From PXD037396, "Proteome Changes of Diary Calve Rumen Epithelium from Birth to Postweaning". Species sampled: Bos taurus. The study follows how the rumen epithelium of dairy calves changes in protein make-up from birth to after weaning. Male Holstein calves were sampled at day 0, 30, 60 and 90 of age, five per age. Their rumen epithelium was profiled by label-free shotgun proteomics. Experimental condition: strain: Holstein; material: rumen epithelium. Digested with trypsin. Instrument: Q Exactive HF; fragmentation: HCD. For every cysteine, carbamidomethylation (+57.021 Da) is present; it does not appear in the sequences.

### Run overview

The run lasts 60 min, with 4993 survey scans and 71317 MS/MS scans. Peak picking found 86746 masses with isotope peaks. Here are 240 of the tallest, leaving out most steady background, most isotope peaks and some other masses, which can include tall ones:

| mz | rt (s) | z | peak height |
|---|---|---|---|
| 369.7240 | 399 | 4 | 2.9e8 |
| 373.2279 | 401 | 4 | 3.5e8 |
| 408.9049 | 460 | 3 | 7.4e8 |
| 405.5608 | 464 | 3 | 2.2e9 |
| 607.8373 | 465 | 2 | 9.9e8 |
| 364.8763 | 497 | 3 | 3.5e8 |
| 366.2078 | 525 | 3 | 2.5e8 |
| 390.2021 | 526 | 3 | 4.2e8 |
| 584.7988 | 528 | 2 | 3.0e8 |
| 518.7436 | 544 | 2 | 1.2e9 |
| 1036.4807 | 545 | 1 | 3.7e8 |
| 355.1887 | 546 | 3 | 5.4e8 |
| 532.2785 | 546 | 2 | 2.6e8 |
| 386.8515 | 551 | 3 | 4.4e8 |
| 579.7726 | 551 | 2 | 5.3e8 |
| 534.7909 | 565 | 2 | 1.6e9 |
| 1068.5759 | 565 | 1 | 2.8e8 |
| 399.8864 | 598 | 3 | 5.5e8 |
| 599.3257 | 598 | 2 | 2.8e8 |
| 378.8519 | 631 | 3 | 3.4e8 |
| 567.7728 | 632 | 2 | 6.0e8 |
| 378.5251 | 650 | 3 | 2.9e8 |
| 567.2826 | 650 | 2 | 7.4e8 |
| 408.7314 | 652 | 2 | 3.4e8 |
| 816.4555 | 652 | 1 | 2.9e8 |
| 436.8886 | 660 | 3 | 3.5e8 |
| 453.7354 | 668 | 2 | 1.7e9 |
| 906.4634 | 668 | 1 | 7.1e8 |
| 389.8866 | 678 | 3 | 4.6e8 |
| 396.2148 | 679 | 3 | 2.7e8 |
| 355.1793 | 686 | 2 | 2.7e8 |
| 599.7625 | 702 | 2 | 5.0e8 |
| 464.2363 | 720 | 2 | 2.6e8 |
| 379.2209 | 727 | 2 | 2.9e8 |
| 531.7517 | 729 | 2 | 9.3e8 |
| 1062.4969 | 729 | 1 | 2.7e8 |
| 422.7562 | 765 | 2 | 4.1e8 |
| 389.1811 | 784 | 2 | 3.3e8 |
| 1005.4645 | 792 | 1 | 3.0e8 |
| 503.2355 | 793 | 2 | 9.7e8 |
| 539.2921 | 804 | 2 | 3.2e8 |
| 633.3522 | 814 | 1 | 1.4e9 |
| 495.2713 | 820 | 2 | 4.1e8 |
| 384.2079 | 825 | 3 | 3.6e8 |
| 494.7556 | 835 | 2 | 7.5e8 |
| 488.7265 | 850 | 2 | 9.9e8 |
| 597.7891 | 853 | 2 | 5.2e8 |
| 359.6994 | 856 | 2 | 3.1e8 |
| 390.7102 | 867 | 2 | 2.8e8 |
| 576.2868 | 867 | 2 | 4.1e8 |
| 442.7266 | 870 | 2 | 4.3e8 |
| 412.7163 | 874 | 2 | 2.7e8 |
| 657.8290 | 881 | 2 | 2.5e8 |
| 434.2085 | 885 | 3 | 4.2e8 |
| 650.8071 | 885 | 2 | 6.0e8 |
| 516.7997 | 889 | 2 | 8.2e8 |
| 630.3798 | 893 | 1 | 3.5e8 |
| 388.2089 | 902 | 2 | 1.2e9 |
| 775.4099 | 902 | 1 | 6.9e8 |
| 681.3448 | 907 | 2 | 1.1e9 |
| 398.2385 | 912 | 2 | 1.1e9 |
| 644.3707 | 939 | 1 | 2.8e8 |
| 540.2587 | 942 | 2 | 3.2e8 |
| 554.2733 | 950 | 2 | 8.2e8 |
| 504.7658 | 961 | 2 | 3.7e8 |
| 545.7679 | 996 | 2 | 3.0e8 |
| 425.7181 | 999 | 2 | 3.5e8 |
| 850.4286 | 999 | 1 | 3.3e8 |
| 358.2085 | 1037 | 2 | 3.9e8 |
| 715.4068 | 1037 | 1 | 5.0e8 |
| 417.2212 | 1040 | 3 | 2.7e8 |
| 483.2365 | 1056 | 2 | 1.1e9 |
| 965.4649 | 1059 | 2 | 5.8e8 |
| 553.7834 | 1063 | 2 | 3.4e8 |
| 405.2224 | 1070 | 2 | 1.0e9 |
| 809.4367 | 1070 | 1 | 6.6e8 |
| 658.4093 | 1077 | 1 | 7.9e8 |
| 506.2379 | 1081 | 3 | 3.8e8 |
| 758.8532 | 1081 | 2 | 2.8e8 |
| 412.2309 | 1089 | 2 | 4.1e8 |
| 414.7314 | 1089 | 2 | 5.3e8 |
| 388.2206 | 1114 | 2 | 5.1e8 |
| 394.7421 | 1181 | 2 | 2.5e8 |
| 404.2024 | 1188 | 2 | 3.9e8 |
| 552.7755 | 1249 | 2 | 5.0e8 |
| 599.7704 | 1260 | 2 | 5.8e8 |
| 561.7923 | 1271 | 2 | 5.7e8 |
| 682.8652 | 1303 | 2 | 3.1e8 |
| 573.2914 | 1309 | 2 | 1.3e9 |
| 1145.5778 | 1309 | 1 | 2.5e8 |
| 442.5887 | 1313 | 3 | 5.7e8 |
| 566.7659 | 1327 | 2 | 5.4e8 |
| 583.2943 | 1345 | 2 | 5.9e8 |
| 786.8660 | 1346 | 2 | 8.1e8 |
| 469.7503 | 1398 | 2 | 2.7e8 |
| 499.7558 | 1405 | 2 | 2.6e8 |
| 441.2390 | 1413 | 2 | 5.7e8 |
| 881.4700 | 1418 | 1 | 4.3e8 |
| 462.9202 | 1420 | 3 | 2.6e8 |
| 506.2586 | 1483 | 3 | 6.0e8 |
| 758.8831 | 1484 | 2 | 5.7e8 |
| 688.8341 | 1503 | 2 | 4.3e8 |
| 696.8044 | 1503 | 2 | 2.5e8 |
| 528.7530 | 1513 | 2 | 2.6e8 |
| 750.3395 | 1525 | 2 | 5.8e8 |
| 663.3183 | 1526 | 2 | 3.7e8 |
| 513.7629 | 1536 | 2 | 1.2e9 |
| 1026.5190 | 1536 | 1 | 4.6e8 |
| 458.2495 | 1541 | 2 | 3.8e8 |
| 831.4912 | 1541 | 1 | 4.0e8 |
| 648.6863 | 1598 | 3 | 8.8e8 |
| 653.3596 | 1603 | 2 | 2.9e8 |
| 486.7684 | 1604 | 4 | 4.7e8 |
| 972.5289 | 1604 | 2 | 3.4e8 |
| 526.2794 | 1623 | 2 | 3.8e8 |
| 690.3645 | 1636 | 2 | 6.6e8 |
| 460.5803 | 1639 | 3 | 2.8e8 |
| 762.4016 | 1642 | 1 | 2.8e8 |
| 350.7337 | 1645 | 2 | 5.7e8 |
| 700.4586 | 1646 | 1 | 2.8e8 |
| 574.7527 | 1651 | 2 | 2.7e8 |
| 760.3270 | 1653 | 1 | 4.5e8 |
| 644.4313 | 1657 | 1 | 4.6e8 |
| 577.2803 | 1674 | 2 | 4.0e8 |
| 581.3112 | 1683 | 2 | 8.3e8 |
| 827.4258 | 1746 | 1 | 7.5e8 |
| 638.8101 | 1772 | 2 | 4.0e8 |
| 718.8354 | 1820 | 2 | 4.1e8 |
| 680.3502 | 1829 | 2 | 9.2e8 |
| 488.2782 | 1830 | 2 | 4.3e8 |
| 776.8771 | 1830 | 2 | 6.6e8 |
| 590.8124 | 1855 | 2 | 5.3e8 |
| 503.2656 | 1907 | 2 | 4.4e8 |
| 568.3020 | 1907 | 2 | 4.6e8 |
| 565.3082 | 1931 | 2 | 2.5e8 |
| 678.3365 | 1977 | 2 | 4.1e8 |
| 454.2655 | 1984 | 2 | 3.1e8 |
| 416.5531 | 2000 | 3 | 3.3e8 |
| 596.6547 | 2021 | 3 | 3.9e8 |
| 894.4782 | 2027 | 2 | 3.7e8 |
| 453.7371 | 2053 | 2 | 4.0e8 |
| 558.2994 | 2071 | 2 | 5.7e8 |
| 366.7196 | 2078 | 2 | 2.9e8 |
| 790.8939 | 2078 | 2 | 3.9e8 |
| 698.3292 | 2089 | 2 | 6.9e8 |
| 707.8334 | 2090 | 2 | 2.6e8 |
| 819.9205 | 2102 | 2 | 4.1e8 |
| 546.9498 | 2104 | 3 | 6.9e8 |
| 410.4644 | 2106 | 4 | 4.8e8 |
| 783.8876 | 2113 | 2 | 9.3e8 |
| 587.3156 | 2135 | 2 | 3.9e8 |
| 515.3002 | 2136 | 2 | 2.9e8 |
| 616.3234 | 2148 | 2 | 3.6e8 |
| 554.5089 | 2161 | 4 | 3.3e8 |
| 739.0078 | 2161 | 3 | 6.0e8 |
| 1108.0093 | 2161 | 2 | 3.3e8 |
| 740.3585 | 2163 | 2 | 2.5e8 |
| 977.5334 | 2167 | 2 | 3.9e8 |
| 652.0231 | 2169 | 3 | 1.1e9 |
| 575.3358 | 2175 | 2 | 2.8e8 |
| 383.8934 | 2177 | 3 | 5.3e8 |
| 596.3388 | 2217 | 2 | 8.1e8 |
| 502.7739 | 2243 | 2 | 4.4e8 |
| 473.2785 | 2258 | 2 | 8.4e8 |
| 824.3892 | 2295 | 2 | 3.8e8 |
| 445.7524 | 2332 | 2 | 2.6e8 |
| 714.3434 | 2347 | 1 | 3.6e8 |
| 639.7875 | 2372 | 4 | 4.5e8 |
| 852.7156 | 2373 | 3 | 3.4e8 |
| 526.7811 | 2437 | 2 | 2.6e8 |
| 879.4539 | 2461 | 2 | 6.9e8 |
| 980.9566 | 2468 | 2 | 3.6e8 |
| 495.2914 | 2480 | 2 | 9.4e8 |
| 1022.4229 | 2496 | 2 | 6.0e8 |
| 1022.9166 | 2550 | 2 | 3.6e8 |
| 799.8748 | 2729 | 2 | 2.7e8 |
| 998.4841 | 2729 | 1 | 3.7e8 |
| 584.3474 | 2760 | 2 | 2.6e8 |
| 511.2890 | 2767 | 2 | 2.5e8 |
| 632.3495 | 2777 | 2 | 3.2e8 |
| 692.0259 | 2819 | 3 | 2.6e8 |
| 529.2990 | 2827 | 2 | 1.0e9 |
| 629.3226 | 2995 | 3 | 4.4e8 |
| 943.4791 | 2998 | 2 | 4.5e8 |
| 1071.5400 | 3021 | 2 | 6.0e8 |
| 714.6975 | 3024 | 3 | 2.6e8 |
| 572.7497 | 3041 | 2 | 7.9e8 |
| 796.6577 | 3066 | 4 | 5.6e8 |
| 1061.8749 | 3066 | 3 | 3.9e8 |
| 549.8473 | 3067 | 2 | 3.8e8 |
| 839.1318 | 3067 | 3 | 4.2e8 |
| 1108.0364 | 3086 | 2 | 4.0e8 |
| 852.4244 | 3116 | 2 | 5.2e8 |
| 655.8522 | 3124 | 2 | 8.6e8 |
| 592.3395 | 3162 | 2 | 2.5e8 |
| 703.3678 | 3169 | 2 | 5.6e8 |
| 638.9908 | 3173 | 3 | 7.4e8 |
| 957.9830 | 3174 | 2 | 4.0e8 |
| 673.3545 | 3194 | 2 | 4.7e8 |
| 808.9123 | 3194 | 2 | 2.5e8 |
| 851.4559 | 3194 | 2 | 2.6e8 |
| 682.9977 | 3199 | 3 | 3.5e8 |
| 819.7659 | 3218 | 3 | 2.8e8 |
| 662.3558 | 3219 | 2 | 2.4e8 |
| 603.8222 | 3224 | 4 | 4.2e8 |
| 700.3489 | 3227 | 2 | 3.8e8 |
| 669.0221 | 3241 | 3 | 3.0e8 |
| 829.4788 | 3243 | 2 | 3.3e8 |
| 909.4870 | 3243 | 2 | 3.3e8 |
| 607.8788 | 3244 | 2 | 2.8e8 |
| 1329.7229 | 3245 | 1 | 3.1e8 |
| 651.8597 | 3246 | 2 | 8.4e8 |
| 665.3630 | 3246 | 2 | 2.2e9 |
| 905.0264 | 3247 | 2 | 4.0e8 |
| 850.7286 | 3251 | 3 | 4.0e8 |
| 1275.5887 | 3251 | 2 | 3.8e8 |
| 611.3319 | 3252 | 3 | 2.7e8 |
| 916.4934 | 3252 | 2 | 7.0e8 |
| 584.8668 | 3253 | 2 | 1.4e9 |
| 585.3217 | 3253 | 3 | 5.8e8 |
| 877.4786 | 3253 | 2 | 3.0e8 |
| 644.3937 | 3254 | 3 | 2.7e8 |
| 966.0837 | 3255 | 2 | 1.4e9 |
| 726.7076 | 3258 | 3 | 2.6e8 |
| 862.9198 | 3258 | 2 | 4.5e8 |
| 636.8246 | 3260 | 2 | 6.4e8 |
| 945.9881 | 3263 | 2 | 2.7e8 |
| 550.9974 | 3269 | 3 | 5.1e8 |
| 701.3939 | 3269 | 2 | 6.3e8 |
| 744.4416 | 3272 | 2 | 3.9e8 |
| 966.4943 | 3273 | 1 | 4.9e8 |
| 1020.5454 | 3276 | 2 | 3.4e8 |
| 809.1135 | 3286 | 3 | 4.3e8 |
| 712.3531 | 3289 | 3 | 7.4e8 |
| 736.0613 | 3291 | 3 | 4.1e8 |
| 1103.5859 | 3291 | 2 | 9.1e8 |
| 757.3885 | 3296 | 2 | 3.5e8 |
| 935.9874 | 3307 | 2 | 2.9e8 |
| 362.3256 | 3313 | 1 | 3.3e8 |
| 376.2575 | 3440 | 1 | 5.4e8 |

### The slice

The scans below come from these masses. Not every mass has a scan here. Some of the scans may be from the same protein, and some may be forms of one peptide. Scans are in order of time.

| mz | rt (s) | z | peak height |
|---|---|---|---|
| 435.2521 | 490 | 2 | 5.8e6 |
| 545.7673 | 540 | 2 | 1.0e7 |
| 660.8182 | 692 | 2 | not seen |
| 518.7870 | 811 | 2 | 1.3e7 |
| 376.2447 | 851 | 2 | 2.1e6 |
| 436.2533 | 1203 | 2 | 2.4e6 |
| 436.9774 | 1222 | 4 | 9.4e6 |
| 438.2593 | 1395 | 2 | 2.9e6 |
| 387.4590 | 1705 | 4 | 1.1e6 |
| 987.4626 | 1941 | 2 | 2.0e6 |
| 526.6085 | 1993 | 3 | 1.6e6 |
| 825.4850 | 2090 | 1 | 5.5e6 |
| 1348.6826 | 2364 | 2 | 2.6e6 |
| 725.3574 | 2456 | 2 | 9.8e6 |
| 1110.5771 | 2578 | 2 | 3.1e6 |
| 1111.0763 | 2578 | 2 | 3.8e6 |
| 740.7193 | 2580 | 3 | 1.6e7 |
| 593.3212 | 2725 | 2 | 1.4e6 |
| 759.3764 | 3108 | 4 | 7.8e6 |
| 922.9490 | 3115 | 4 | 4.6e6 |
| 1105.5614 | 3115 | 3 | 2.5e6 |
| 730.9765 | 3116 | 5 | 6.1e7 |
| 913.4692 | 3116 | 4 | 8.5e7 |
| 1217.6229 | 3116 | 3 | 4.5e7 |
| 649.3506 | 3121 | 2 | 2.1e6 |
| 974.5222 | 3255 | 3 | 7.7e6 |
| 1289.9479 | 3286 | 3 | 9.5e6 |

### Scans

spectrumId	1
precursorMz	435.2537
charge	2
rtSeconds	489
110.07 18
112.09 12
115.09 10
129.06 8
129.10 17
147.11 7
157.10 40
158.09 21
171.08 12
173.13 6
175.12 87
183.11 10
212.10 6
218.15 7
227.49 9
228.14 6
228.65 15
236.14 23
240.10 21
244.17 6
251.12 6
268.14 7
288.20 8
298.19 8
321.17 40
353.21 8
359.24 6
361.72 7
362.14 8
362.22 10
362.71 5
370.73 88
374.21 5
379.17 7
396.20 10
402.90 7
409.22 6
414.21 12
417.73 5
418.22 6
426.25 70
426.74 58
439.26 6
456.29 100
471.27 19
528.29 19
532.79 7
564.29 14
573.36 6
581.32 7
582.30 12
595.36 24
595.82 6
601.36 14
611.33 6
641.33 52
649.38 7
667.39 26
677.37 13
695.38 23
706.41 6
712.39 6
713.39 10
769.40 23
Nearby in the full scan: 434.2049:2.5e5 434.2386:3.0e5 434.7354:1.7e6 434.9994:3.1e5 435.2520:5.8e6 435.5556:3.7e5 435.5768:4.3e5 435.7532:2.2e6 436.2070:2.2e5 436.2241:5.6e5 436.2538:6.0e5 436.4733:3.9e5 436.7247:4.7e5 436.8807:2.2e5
Likeliest peptide: RQEPALR
Reliability: 0.95
From: Protein FAM110D (FAM110D, A6H7I7)
What each peak is: 175.12: y1+, 288.20: y2+, 359.24: y3+, 456.29: y4+, 228.65: y4++, 713.39: y6+, 414.21: b3+, 582.30: b5+, 695.38: b6+, 158.09: y1-NH3+, 439.26: y4-NH3+, 268.14: b2-NH3+, 396.20: b3-H2O+, 564.29: b5-H2O+, 677.37: b6-H2O+, 667.39: a6+, 426.25: p-H2O++, 426.74: p-NH3++, 112.09: imm(R-NH3)

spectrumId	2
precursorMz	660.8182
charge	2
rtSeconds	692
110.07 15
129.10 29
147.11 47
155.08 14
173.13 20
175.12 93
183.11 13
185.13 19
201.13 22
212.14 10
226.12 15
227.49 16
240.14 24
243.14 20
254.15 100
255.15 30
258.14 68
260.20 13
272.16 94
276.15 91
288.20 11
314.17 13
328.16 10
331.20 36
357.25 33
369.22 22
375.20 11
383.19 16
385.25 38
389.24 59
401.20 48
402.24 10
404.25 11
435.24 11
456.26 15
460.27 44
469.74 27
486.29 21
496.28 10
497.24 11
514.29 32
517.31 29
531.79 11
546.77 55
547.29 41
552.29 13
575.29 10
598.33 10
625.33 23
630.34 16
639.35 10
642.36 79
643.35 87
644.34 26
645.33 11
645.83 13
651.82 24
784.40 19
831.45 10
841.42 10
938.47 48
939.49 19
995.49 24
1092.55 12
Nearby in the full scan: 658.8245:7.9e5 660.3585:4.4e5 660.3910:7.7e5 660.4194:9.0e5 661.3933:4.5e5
Likeliest peptide: GGGGPGPGGEAASPPR
Reliability: 0.99
From: Phosphatidate cytidylyltransferase (CDS1, G3MZU2)
What each peak is: 175.12: y1+, 369.22: y3+, 456.26: y4+, 598.33: y6+, 784.40: y8+, 841.42: y9+, 938.47: y10+, 469.74: y10++, 995.49: y11+, 1092.55: y12+, 546.77: y12++, 575.29: y13++, 255.15: y2-NH3+, 651.82: p-H2O++

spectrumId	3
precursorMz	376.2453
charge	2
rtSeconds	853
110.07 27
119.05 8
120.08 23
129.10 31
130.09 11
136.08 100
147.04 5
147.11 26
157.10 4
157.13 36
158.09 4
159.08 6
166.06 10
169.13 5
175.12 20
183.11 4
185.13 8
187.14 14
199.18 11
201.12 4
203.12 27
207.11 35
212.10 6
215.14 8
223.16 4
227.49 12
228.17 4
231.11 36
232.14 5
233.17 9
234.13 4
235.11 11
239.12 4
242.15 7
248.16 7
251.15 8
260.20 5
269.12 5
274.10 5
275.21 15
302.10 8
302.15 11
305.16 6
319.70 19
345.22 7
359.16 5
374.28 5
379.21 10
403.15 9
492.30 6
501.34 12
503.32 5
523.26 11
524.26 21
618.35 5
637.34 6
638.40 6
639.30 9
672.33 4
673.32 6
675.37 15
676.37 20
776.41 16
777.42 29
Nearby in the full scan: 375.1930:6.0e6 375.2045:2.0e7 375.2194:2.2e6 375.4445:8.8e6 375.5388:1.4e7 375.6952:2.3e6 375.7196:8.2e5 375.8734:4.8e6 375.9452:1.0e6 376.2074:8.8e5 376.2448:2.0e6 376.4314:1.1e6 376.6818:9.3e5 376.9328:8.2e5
Likeliest peptide: IHAGLLK
Reliability: 0.98
From: Pyridoxal-dependent decarboxylase domain-containing protein 1 (PDXDC1, A7MBC2)
What each peak is: 147.11: y1+, 260.20: y2+, 501.34: y5+, 638.40: y6+, 319.70: y6++, 251.15: b2+, 379.21: b4+, 492.30: b5+, 129.10: y1-H2O+, 130.09: y1-NH3+, 223.16: a2+, 110.07: imm(H)
Likely also present: YALTGDEVKK (3+, m/z 375.21): 235.11: b2+, 275.21: y2+, 374.28: y3+, 503.32: y4+, 618.35: y5+, 675.37: y6+, 776.41: y7+

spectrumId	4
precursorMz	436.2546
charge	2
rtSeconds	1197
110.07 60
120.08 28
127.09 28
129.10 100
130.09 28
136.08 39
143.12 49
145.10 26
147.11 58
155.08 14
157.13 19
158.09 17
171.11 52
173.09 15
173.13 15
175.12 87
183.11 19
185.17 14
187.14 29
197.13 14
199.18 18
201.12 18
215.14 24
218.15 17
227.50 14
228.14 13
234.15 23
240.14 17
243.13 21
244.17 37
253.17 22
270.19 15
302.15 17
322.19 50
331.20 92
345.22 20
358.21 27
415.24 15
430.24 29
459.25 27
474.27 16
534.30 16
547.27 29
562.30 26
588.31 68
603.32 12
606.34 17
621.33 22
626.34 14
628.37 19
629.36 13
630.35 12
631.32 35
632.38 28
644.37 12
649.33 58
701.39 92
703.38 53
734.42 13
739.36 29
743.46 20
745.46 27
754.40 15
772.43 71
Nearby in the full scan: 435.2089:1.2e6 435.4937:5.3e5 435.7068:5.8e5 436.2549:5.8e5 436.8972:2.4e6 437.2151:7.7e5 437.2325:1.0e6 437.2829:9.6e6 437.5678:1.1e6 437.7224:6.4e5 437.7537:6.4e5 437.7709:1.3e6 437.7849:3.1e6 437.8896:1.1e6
Likeliest peptide: VQEAVLGR
Reliability: 0.45
Could also be: other, 0.55
From: Telomerase associated protein 1 (TEP1, E1BB53), if the peptide is right
What each peak is: 175.12: y1+, 345.22: y3+, 644.37: y6+, 772.43: y7+, 228.14: b2+, 158.09: y1-NH3+

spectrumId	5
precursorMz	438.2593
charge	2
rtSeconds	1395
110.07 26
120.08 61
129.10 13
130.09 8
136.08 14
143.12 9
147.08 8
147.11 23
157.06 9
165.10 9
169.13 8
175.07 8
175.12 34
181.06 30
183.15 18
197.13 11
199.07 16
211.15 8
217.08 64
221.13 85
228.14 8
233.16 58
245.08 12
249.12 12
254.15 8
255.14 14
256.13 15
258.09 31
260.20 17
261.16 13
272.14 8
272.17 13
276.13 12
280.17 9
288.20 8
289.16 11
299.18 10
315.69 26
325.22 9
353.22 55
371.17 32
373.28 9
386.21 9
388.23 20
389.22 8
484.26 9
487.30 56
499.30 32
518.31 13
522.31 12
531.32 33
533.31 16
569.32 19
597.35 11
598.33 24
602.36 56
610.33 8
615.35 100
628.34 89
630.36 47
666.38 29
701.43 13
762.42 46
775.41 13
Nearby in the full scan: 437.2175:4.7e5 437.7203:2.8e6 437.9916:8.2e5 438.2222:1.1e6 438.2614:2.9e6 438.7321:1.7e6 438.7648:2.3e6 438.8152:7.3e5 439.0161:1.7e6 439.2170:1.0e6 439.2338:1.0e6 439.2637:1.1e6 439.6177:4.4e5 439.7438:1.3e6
Likeliest peptide: IFQVVNR
Reliability: 0.99
From: Short palate, lung and nasal epithelium carcinoma-associated protein 2A (SPLUNC2A, P79124)
What each peak is: 175.12: y1+, 289.16: y2+, 388.23: y3+, 487.30: y4+, 615.35: y5+, 762.42: y6+, 261.16: b2+, 389.22: b3+, 272.14: y2-NH3+, 598.33: y5-NH3+, 233.16: a2+, 120.08: imm(F)

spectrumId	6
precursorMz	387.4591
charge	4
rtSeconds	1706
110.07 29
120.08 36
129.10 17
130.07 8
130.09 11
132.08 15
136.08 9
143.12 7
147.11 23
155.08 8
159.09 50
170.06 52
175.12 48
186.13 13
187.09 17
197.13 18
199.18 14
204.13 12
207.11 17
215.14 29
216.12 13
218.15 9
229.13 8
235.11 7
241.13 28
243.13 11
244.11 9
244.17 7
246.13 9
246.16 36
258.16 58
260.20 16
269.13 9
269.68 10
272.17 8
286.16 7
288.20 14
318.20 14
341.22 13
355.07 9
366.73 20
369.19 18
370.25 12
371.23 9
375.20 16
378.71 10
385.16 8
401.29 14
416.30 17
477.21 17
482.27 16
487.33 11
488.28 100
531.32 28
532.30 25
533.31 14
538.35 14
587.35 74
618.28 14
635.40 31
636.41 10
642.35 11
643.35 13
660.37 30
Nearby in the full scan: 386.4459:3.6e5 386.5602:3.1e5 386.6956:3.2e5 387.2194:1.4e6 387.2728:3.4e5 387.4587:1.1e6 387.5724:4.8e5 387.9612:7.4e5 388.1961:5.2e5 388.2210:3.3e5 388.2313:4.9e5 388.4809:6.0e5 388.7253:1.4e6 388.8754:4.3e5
Likeliest peptide: QLHDFSSPPHLLR
Reliability: 0.99
From: Tumor protein 63 (p63) (TP63, F1MKA9)
What each peak is: 175.12: y1+, 288.20: y2+, 401.29: y3+, 538.35: y4+, 269.68: y4++, 635.40: y5+, 318.20: y5++, 366.73: y6++, 477.21: b4-NH3+, 110.07: imm(H), 120.08: imm(F)

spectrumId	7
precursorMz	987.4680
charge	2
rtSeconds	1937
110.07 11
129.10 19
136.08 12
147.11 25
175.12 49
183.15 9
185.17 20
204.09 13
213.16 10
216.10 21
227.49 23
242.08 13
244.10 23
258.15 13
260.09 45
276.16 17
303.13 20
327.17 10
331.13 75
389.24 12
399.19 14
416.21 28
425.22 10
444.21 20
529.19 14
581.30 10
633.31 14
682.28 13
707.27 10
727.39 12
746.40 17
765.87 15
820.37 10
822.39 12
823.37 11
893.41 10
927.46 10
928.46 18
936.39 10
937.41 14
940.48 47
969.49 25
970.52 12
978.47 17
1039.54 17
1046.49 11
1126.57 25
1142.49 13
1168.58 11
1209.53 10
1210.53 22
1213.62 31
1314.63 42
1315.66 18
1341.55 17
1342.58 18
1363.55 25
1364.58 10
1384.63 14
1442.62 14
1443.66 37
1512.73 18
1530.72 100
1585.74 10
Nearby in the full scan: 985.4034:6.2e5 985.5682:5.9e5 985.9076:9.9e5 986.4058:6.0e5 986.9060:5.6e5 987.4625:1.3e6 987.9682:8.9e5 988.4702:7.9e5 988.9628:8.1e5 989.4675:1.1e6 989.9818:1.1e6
Likeliest peptide: GSDAISETSSVGHIEDLEK
Reliability: 0.99
From: Pyridoxal-dependent decarboxylase domain-containing protein 1 (PDXDC1, A7MBC2)
What each peak is: 147.11: y1+, 276.16: y2+, 389.24: y3+, 633.31: y5+, 746.40: y6+, 940.48: y8+, 1039.54: y9+, 1126.57: y10+, 1213.62: y11+, 1314.63: y12+, 1530.72: y14+, 765.87: y14++, 260.09: b3+, 331.13: b4+, 444.21: b5+, 129.10: y1-H2O+, 258.15: y2-H2O+, 1512.73: y14-H2O+, 242.08: b3-H2O+, 1210.53: b13-H2O+, 303.13: a4+, 978.47: p-H2O++, 110.07: imm(H)

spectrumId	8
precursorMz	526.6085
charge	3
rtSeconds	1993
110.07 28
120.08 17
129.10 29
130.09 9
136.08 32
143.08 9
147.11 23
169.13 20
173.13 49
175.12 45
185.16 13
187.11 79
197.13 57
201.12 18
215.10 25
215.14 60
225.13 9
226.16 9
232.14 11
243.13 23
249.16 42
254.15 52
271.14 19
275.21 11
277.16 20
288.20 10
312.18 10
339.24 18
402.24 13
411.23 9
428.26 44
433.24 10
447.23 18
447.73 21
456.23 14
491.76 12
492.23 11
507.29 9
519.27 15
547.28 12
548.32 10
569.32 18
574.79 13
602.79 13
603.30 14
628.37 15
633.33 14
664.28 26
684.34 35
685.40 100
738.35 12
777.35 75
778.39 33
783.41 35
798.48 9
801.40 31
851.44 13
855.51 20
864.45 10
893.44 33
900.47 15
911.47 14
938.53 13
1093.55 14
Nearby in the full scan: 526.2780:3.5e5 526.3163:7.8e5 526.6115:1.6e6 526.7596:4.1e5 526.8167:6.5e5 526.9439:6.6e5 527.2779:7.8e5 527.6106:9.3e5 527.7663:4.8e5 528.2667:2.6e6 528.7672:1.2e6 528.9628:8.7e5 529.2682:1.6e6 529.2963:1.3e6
Likeliest peptide: ELLESLDTECIKK
Reliability: 0.99
From: Short palate, lung and nasal epithelium carcinoma-associated protein 2A (SPLUNC2A, P79124)
What each peak is: 147.11: y1+, 275.21: y2+, 548.32: y4+, 893.44: y7+, 447.23: y7++, 1093.55: y9+, 547.28: y9++, 243.13: b2+, 129.10: y1-H2O+, 130.09: y1-NH3+, 602.79: y10-H2O++, 225.13: b2-H2O+, 215.14: a2+

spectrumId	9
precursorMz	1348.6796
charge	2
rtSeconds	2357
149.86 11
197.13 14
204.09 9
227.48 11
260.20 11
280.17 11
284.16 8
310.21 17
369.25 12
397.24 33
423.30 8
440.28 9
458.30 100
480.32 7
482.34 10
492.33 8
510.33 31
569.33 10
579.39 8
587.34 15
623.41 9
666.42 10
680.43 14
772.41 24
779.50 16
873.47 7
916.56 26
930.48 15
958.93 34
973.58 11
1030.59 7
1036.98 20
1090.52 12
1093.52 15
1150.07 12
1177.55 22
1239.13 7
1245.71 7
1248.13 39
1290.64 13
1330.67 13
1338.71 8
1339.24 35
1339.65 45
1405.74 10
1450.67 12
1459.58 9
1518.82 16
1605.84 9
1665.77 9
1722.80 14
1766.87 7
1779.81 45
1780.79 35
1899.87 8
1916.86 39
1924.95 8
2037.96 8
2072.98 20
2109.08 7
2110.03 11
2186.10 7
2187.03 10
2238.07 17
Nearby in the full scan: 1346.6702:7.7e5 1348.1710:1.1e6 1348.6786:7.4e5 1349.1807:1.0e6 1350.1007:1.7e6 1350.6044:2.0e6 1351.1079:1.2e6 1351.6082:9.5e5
Likeliest peptide: LSPVILGVHGGSQCLSCGTGQEPTLK selected as M+1
Reliability: 0.99
From: Interleukin-1 (IL1F5, Q0VC52)
What each peak is: 260.20: y2+, 458.30: y4+, 587.34: y5+, 772.41: y7+, 873.47: y8+, 930.48: y9+, 1090.52: y10+, 1177.55: y11+, 1290.64: y12+, 1450.67: y13+, 1665.77: y15+, 1722.80: y16+, 1779.81: y17+, 1916.86: y18+, 958.93: y18++, 2072.98: y20+, 1036.98: y20++, 1093.52: y21++, 1150.07: y22++, 1248.13: y24++, 397.24: b4+, 510.33: b5+, 623.41: b6+, 680.43: b7+, 779.50: b8+, 916.56: b9+, 973.58: b10+, 1030.59: b11+, 1245.71: b13+, 1405.74: b14+, 1518.82: b15+, 1605.84: b16+, 2238.07: b22+, 440.28: y4-H2O+, 569.33: y5-H2O+, 1899.87: y18-NH3+, 1239.13: y24-H2O++, 280.17: b3-H2O+, 492.33: b5-H2O+, 369.25: a4+, 482.34: a5+, 1339.65: p-NH3++, 197.13: internal PV, 284.16: internal SPV, 310.21: internal PVI, 423.30: internal PVIL, 480.32: internal PVILG, 579.39: internal PVILGV

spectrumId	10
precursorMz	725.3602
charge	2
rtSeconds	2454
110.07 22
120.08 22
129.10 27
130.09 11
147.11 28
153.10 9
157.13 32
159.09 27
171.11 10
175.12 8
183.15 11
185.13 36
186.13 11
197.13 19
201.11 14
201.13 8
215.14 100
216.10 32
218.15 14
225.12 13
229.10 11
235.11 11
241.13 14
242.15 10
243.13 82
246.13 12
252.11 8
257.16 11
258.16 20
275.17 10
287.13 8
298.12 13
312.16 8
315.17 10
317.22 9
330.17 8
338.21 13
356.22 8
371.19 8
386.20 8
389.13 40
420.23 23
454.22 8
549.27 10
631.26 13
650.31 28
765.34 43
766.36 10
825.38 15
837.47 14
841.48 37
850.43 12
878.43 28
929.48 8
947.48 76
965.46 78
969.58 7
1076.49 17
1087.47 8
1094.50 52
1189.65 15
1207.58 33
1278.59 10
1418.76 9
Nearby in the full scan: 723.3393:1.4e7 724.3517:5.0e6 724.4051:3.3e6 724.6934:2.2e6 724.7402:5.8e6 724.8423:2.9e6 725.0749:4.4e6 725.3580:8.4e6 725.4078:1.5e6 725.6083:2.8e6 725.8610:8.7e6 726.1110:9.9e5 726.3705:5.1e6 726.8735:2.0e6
Against scan 8, the neutral mass is about 128.10 Da lighter. Shared peaks include scan 8's b2+ and y1+. Shifted by that mass: scan 8's y4+ to 420.23 (y3+ here), y7+ to 765.34 (y6+ here), y9+ to 965.46 (y8+ here).
Likeliest peptide: ELLESLDTECIK
Reliability: 0.99
From: Short palate, lung and nasal epithelium carcinoma-associated protein 2A (SPLUNC2A, P79124)
What each peak is: 147.11: y1+, 420.23: y3+, 549.27: y4+, 650.31: y5+, 765.34: y6+, 878.43: y7+, 965.46: y8+, 1094.50: y9+, 1207.58: y10+, 243.13: b2+, 356.22: b3+, 129.10: y1-H2O+, 130.09: y1-NH3+, 1076.49: y9-H2O+, 225.12: b2-H2O+, 338.21: b3-H2O+, 215.14: a2+, 312.16: internal LES-H2O, 330.17: internal LES

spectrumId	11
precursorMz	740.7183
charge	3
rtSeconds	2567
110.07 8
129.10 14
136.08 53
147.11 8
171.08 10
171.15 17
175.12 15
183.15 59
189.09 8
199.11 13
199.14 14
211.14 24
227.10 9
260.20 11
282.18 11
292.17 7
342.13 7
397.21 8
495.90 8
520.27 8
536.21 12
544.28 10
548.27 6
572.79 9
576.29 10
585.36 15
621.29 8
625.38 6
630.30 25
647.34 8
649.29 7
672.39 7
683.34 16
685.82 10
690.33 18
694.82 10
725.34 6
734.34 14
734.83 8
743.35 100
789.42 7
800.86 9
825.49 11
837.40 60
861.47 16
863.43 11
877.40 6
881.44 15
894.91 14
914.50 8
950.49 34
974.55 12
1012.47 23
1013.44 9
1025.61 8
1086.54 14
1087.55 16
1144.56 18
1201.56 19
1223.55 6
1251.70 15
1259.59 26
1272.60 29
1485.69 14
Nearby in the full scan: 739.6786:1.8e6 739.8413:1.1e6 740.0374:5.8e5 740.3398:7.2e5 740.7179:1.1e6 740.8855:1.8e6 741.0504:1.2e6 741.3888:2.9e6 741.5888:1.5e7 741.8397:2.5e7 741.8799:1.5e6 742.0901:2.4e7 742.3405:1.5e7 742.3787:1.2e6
Likeliest peptide: VVVGECPNNPESISLTVLHR
Reliability: 0.90
From: Short palate, lung and nasal epithelium carcinoma-associated protein 2A (SPLUNC2A, P79124)
What each peak is: 175.12: y1+, 625.38: y5+, 825.49: y7+, 1025.61: y9+, 1251.70: y11+, 199.14: b2+, 171.15: a2+, 110.07: imm(H)

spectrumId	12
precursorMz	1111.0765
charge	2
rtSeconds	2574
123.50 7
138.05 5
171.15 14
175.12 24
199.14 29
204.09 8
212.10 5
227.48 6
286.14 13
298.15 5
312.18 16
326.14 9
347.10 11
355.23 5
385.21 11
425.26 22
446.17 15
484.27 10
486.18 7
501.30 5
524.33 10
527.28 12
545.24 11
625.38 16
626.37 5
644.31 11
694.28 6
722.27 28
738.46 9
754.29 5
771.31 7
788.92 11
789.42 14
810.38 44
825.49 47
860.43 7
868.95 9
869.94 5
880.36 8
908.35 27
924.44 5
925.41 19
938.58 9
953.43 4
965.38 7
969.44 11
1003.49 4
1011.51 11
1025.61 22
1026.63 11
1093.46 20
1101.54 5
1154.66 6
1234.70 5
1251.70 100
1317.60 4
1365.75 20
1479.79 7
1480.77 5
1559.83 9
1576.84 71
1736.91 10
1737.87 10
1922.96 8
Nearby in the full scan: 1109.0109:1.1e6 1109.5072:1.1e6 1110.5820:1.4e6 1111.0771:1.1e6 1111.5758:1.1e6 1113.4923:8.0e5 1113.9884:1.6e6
Likeliest peptide: VVVGECPNNPESISLTVLHR selected as M+1
Reliability: 0.99
From: Short palate, lung and nasal epithelium carcinoma-associated protein 2A (SPLUNC2A, P79124)
What each peak is: 175.12: y1+, 312.18: y2+, 425.26: y3+, 524.33: y4+, 625.38: y5+, 738.46: y6+, 825.49: y7+, 938.58: y8+, 1025.61: y9+, 1154.66: y10+, 1251.70: y11+, 1365.75: y12+, 1479.79: y13+, 1576.84: y14+, 788.92: y14++, 868.95: y15++, 1011.51: y18++, 199.14: b2+, 355.23: b4+, 484.27: b5+, 644.31: b6+, 969.44: b9+, 860.43: y15-NH3++, 171.15: a2+, 212.10: internal PN, 286.14: internal VGE, 326.14: internal PNN, 347.10: internal GEC, 385.21: internal VVGE, 446.17: internal VGEC, 486.18: internal CPNN, 789.42: y14++ isotope

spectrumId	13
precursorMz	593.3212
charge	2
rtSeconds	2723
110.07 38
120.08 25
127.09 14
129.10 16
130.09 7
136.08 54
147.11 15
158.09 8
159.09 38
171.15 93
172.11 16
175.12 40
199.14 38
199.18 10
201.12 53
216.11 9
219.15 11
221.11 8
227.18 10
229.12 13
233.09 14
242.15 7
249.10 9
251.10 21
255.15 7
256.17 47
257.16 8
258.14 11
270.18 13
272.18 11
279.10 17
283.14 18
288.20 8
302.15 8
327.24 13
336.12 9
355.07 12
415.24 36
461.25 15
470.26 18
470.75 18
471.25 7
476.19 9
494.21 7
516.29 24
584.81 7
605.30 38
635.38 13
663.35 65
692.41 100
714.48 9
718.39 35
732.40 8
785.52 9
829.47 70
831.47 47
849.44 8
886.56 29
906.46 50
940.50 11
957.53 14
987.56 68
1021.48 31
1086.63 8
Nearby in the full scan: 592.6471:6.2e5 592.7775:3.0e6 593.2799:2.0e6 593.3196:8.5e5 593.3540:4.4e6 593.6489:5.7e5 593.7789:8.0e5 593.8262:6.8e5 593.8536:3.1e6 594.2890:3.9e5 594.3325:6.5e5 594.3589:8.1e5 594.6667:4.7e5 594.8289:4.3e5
Likeliest peptide: DLQHGSLFLR
Reliability: 0.99
From: L-lactate dehydrogenase A chain (LDHA, P19858)
What each peak is: 175.12: y1+, 288.20: y2+, 635.38: y5+, 692.41: y6+, 829.47: y7+, 415.24: y7++, 957.53: y8+, 229.12: b2+, 158.09: y1-NH3+, 940.50: y8-NH3+, 470.26: y8-H2O++, 470.75: y8-NH3++, 201.12: a2+, 584.81: p-NH3++, 258.14: internal GSL, 110.07: imm(H), 120.08: imm(F)

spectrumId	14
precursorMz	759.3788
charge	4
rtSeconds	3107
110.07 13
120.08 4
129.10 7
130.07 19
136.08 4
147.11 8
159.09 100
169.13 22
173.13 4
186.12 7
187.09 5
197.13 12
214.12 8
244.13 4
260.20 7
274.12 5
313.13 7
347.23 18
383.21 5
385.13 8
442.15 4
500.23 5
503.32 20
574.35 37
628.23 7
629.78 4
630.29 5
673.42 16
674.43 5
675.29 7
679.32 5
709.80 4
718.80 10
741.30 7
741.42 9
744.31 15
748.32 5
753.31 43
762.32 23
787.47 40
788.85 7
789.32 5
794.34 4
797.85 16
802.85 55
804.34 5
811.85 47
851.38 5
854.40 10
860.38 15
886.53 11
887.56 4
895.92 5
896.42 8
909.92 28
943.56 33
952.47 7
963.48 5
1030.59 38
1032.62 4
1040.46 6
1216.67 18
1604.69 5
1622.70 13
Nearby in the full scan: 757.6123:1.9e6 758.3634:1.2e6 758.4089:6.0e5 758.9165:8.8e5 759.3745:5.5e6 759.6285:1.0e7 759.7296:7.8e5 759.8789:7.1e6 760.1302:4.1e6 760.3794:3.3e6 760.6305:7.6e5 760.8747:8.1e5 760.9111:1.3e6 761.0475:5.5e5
Likeliest peptide: SCHGWILGEHGDSSVPVWSGVNVAGVSLK
Reliability: 0.99
From: L-lactate dehydrogenase A chain (LDHA, P19858)
What each peak is: 147.11: y1+, 260.20: y2+, 347.23: y3+, 503.32: y5+, 574.35: y6+, 673.42: y7+, 787.47: y8+, 886.53: y9+, 943.56: y10+, 1030.59: y11+, 1216.67: y12+, 385.13: b3+, 442.15: b4+, 628.23: b5+, 854.40: b7+, 1040.46: b9+, 675.29: b12++, 718.80: b13++, 762.32: b14++, 1622.70: b15+, 811.85: b15++, 860.38: b16++, 909.92: b17++, 129.10: y1-H2O+, 709.80: b13-H2O++, 753.31: b14-H2O++, 1604.69: b15-H2O+, 802.85: b15-H2O++, 851.38: b16-H2O++, 169.13: internal VP-CO, 186.12: internal VN-CO, 197.13: internal VP, 214.12: internal VN, 274.12: internal WS, 383.21: internal PVW, 110.07: imm(H), 159.09: imm(W)

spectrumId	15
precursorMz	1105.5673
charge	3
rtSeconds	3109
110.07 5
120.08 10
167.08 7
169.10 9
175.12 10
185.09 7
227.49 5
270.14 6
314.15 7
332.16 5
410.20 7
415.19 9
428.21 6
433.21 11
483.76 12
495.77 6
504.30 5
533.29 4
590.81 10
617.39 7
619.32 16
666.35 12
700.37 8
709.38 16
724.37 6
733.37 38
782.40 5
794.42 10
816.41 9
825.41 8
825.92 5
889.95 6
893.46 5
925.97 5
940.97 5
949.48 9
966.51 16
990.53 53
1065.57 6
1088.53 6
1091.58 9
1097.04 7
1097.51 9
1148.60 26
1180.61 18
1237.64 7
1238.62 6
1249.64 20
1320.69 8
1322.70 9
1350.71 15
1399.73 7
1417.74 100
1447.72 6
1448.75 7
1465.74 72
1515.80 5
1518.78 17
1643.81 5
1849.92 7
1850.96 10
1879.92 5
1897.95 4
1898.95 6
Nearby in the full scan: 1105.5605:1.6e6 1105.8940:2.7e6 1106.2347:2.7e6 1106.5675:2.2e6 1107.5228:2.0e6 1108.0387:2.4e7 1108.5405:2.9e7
Likeliest peptide: RPIHLSFDVDGLDPSFTPATGTPVQGGLTYR
Reliability: 0.99
From: Arginase-1 (ARG1, Q2KJ64)
What each peak is: 175.12: y1+, 666.35: y6+, 794.42: y7+, 990.53: y9+, 495.77: y9++, 1091.58: y10+, 1148.60: y11+, 1249.64: y12+, 1320.69: y13+, 1417.74: y14+, 709.38: y14++, 1518.78: y15+, 1849.92: y18+, 504.30: b4+, 617.39: b5+, 966.51: b8+, 483.76: b8++, 1065.57: b9+, 533.29: b9++, 1180.61: b10+, 590.81: b10++, 1237.64: b11+, 619.32: b11++, 1350.71: b12+, 1465.74: b13+, 733.37: b13++, 825.41: b15++, 1897.95: b17+, 949.48: b17++, 1399.73: y14-H2O+, 700.37: y14-H2O++, 1447.72: b13-H2O+, 724.37: b13-H2O++, 816.41: b15-H2O++, 889.95: b16-H2O++, 1879.92: b17-H2O+, 940.97: b17-NH3++, 167.08: internal PS-H2O, 169.10: internal PA, 185.09: internal PS, 270.14: internal TPA, 314.15: internal PSF-H2O, 332.16: internal PSF, 428.21: internal PATGT, 433.21: internal PSFT, 110.07: imm(H), 120.08: imm(F), 1898.95: b17+ isotope

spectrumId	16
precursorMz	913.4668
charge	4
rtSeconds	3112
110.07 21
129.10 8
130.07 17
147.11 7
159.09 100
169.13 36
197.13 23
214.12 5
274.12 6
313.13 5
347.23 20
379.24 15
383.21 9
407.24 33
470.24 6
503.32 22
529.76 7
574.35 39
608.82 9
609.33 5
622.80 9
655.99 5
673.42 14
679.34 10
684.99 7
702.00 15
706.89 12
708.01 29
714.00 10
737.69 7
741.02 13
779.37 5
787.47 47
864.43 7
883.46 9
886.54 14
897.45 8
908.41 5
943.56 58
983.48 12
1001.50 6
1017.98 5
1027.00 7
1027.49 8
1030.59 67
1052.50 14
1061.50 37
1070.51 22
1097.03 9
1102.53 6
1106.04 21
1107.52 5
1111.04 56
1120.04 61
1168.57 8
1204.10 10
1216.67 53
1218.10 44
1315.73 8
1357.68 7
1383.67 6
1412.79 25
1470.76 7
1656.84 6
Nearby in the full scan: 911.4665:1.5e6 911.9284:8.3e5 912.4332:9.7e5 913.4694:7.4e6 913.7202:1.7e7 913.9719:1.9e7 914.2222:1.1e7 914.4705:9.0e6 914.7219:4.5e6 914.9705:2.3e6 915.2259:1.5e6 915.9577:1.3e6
Relative to scan 14, this peptide measures about 616.35 Da heavier. Recurring here: that scan's y5+, y6+, y7+, y8+, y9+, y10+, y11+ and y12+. Shifted by that mass, divided by the ion's charge: that scan's b3+ to 1001.50 (b9+ here), b7+ to 1470.76 (b13+ here), b9+ to 1656.84 (b15+ here), b12++ to 983.48 (b18++ here), b14++ to 1070.51 (b20++ here).
Likeliest peptide: LGVHPLSCHGWILGEHGDSSVPVWSGVNVAGVSLK
Reliability: 0.99
From: L-lactate dehydrogenase A chain (LDHA, P19858)
What each peak is: 147.11: y1+, 347.23: y3+, 503.32: y5+, 574.35: y6+, 673.42: y7+, 787.47: y8+, 886.54: y9+, 943.56: y10+, 1030.59: y11+, 1216.67: y12+, 1315.73: y13+, 1412.79: y14+, 706.89: y14++, 407.24: b4+, 864.43: b8+, 1001.50: b9+, 529.76: b10++, 622.80: b11++, 1357.68: b12+, 679.34: b12++, 1470.76: b13+, 1656.84: b15+, 897.45: b16++, 983.48: b18++, 655.99: b18+++, 684.99: b19+++, 1070.51: b20++, 714.00: b20+++, 1120.04: b21++, 1168.57: b22++, 779.37: b22+++, 1218.10: b23++, 129.10: y1-H2O+, 1017.98: b19-H2O++, 1061.50: b20-H2O++, 1111.04: b21-H2O++, 379.24: a4+, 169.13: internal VP-CO, 197.13: internal VP, 214.12: internal VN, 274.12: internal WS, 383.21: internal PVW, 470.24: internal PVWS, 110.07: imm(H), 159.09: imm(W)

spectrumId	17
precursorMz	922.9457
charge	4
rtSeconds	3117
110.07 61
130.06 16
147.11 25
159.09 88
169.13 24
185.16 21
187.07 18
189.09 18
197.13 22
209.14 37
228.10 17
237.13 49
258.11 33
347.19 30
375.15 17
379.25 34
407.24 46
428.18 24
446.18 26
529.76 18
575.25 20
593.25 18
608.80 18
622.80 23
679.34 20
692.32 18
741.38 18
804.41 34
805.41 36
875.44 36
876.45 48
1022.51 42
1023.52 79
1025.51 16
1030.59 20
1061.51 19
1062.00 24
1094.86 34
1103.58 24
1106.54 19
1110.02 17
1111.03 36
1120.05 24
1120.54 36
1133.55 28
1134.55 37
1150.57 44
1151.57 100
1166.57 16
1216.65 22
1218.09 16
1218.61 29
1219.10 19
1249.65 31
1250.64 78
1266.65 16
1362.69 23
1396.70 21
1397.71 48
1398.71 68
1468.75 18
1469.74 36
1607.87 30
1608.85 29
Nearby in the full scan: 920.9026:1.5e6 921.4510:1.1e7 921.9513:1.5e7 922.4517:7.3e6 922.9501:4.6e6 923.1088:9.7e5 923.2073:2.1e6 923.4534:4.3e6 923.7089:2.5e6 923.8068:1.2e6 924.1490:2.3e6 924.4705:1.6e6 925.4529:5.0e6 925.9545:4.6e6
Likeliest peptide: LGVHPLSCHGWILGEHGDSSVPVWSGVNVAGVSLK, carrying a calcium ion in place of two protons (+37.947 Da) at an undetermined site
Reliability: 0.40
Could also be: other, 0.60
From: L-lactate dehydrogenase A chain (LDHA, P19858), if the peptide is right
What each peak is: 147.11: y1+, 1030.59: y11+, 1216.65: y12+, 1110.02: y22++, 1166.57: y23++, 1094.86: y31+++, 407.24: b4+, 529.76: b10++, 622.80: b11++, 679.34: b12++, 379.25: a4+, 110.07: imm(H), 159.09: imm(W)

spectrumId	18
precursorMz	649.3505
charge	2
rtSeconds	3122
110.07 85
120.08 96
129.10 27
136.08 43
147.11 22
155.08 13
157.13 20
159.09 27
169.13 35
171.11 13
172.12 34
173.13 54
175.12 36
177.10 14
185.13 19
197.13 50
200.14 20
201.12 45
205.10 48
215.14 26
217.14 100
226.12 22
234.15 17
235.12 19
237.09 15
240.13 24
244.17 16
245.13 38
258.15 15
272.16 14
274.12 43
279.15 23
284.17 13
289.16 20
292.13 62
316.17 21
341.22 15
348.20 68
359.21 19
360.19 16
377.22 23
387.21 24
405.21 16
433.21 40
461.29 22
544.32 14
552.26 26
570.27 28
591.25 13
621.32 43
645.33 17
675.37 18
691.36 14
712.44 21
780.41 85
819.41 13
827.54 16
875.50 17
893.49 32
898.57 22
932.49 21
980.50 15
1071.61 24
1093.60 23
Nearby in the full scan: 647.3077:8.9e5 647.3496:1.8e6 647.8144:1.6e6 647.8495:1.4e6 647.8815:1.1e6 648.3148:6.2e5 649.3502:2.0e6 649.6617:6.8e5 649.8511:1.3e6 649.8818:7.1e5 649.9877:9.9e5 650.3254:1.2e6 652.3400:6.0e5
Likeliest peptide: FGSLLPIHPVMS
Reliability: 0.99
From: Serine/threonine-protein phosphatase 2A activator (PTPA, Q2KJ44)
What each peak is: 237.09: y2+, 433.21: y4+, 570.27: y5+, 780.41: y7+, 893.49: y8+, 1093.60: y10+, 205.10: b2+, 292.13: b3+, 405.21: b4+, 552.26: y5-H2O+, 274.12: b3-H2O+, 387.21: b4-H2O+, 177.10: a2+, 377.22: a4+, 348.20: internal PIH, 461.29: internal LPIH, 544.32: internal PIHPV, 675.37: internal PIHPVM, 110.07: imm(H), 120.08: imm(F)

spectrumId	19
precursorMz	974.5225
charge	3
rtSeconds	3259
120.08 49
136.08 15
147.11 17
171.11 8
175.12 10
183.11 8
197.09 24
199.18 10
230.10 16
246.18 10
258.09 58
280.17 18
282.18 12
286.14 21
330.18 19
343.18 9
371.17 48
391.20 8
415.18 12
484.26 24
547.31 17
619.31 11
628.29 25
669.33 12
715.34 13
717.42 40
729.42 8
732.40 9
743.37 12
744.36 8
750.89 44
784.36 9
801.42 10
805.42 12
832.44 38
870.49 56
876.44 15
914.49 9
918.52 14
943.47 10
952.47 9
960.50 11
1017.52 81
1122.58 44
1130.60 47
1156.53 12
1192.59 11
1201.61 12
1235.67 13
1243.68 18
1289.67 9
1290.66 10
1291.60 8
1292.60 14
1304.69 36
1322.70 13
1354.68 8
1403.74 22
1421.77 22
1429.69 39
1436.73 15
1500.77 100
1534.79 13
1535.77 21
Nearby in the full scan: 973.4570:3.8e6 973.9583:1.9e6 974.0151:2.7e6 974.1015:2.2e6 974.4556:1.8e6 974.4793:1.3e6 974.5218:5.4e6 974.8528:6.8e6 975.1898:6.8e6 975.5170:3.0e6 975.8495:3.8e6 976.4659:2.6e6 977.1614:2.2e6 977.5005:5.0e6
Likeliest peptide: GLYGIKEDVFLSVPCILGQN[Deamidated]GISDVVK
Reliability: 0.99
From: L-lactate dehydrogenase A chain (LDHA, P19858)
What each peak is: 147.11: y1+, 246.18: y2+, 547.31: y5+, 717.42: y7+, 832.44: y8+, 960.50: y9+, 1017.52: y10+, 1130.60: y11+, 1243.68: y12+, 1500.77: y14+, 750.89: y14++, 171.11: b2+, 391.20: b4+, 876.44: b8+, 1122.58: b10+, 1235.67: b11+, 1322.70: b12+, 1421.77: b13+, 943.47: y9-NH3+, 1304.69: b12-H2O+, 230.10: internal PC-CO, 258.09: internal PC, 286.14: internal N[Deamidated]GI, 371.17: internal PCI, 484.26: internal PCIL, 120.08: imm(F), 136.08: imm(Y)

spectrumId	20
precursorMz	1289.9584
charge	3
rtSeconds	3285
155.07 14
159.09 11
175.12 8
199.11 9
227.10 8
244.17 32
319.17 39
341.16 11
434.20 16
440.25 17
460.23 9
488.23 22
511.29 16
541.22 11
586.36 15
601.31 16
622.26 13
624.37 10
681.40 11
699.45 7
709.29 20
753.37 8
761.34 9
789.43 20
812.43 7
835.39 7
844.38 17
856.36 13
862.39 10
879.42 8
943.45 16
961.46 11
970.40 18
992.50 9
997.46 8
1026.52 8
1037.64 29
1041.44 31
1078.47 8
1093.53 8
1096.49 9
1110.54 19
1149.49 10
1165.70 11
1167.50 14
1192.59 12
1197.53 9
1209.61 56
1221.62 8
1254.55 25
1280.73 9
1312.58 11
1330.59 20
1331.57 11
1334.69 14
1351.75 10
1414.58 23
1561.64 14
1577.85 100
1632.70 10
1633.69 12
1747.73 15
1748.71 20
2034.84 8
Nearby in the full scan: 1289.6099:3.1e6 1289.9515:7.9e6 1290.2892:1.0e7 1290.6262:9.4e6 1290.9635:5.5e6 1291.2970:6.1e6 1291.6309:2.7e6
Likeliest peptide: DTGLTSSFESAAYPGWFLCTVPEADQPLQITQLPK
Reliability: 0.90
From: Interleukin-1 (IL1F5, Q0VC52)
What each peak is: 244.17: y2+, 586.36: y5+, 699.45: y6+, 1037.64: y9+, 1165.70: y10+, 1280.73: y11+, 1351.75: y12+, 1577.85: y14+, 789.43: y14++, 488.23: b5+, 1096.49: b11+, 1167.50: b12+, 1330.59: b13+, 1078.47: b11-H2O+, 1149.49: b12-H2O+, 1312.58: b13-H2O+, 341.16: internal PGW, 440.25: internal TQLP, 541.22: internal PEADQ, 601.31: internal PGWFL, 681.40: internal PLQITQ, 159.09: imm(W)

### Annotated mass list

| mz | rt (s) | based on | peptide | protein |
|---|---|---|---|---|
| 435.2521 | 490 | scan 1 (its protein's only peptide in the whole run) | RQEPALR | FAM110D (rests on one peptide) |
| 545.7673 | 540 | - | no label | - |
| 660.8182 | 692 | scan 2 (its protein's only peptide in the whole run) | GGGGPGPGGEAASPPR | CDS1 (rests on one peptide) |
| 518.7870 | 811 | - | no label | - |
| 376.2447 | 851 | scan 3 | IHAGLLK | PDXDC1 |
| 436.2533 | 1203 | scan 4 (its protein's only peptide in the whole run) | VQEAVLGR (only a guess) | TEP1, if the peptide is right (rests on one peptide) |
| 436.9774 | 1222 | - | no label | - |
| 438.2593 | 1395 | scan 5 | IFQVVNR | SPLUNC2A |
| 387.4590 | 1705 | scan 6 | QLHDFSSPPHLLR | TP63 |
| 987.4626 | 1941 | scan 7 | GSDAISETSSVGHIEDLEK | PDXDC1 |
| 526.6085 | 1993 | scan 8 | ELLESLDTECIKK | SPLUNC2A |
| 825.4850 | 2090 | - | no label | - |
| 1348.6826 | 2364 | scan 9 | LSPVILGVHGGSQCLSCGTGQEPTLK selected as M+1 | IL1F5 |
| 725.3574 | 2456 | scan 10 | ELLESLDTECIK | SPLUNC2A |
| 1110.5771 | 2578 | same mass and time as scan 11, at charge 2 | VVVGECPNNPESISLTVLHR | SPLUNC2A |
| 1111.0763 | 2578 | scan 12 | VVVGECPNNPESISLTVLHR selected as M+1 | SPLUNC2A |
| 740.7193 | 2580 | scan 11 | VVVGECPNNPESISLTVLHR | SPLUNC2A |
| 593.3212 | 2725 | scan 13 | DLQHGSLFLR | LDHA |
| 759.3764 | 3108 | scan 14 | SCHGWILGEHGDSSVPVWSGVNVAGVSLK | LDHA |
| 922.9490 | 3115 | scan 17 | LGVHPLSCHGWILGEHGDSSVPVWSGVNVAGVSLK + a calcium ion in place of two protons (+37.947 Da) (site open) (only a guess) | LDHA, if the peptide is right |
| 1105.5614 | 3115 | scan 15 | RPIHLSFDVDGLDPSFTPATGTPVQGGLTYR | ARG1 |
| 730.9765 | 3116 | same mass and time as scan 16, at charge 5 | LGVHPLSCHGWILGEHGDSSVPVWSGVNVAGVSLK | LDHA |
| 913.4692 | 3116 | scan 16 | LGVHPLSCHGWILGEHGDSSVPVWSGVNVAGVSLK | LDHA |
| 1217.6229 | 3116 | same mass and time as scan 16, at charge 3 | LGVHPLSCHGWILGEHGDSSVPVWSGVNVAGVSLK | LDHA |
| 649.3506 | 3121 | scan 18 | FGSLLPIHPVMS | PTPA |
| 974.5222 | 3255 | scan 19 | GLYGIKEDVFLSVPCILGQN[Deamidated]GISDVVK | LDHA |
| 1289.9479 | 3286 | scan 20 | DTGLTSSFESAAYPGWFLCTVPEADQPLQITQLPK | IL1F5 |

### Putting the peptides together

- Scans 3 and 7: 2 peptides of Pyridoxal-dependent decarboxylase domain-containing protein 1 (PDXDC1, A7MBC2). These scans cover residues 545-551 and 714-732 of its 787 residues.
- Scans 5, 8, 10, 11 and 12: 4 peptides of Short palate, lung and nasal epithelium carcinoma-associated protein 2A (SPLUNC2A, P79124). These scans cover residues 85-91, 161-180 and 214-226 of its 239 residues.
- Scans 9 and 20: 2 peptides of Interleukin-1 (IL1F5, Q0VC52). These scans cover residues 54-79 and 104-138 of its 155 residues.
- Scans 13, 14, 16 and 19: 4 peptides of L-lactate dehydrogenase A chain (LDHA, P19858). These scans cover residues 64-73, 178-212 and 279-305 of its 332 residues. Scan 17 may belong here too.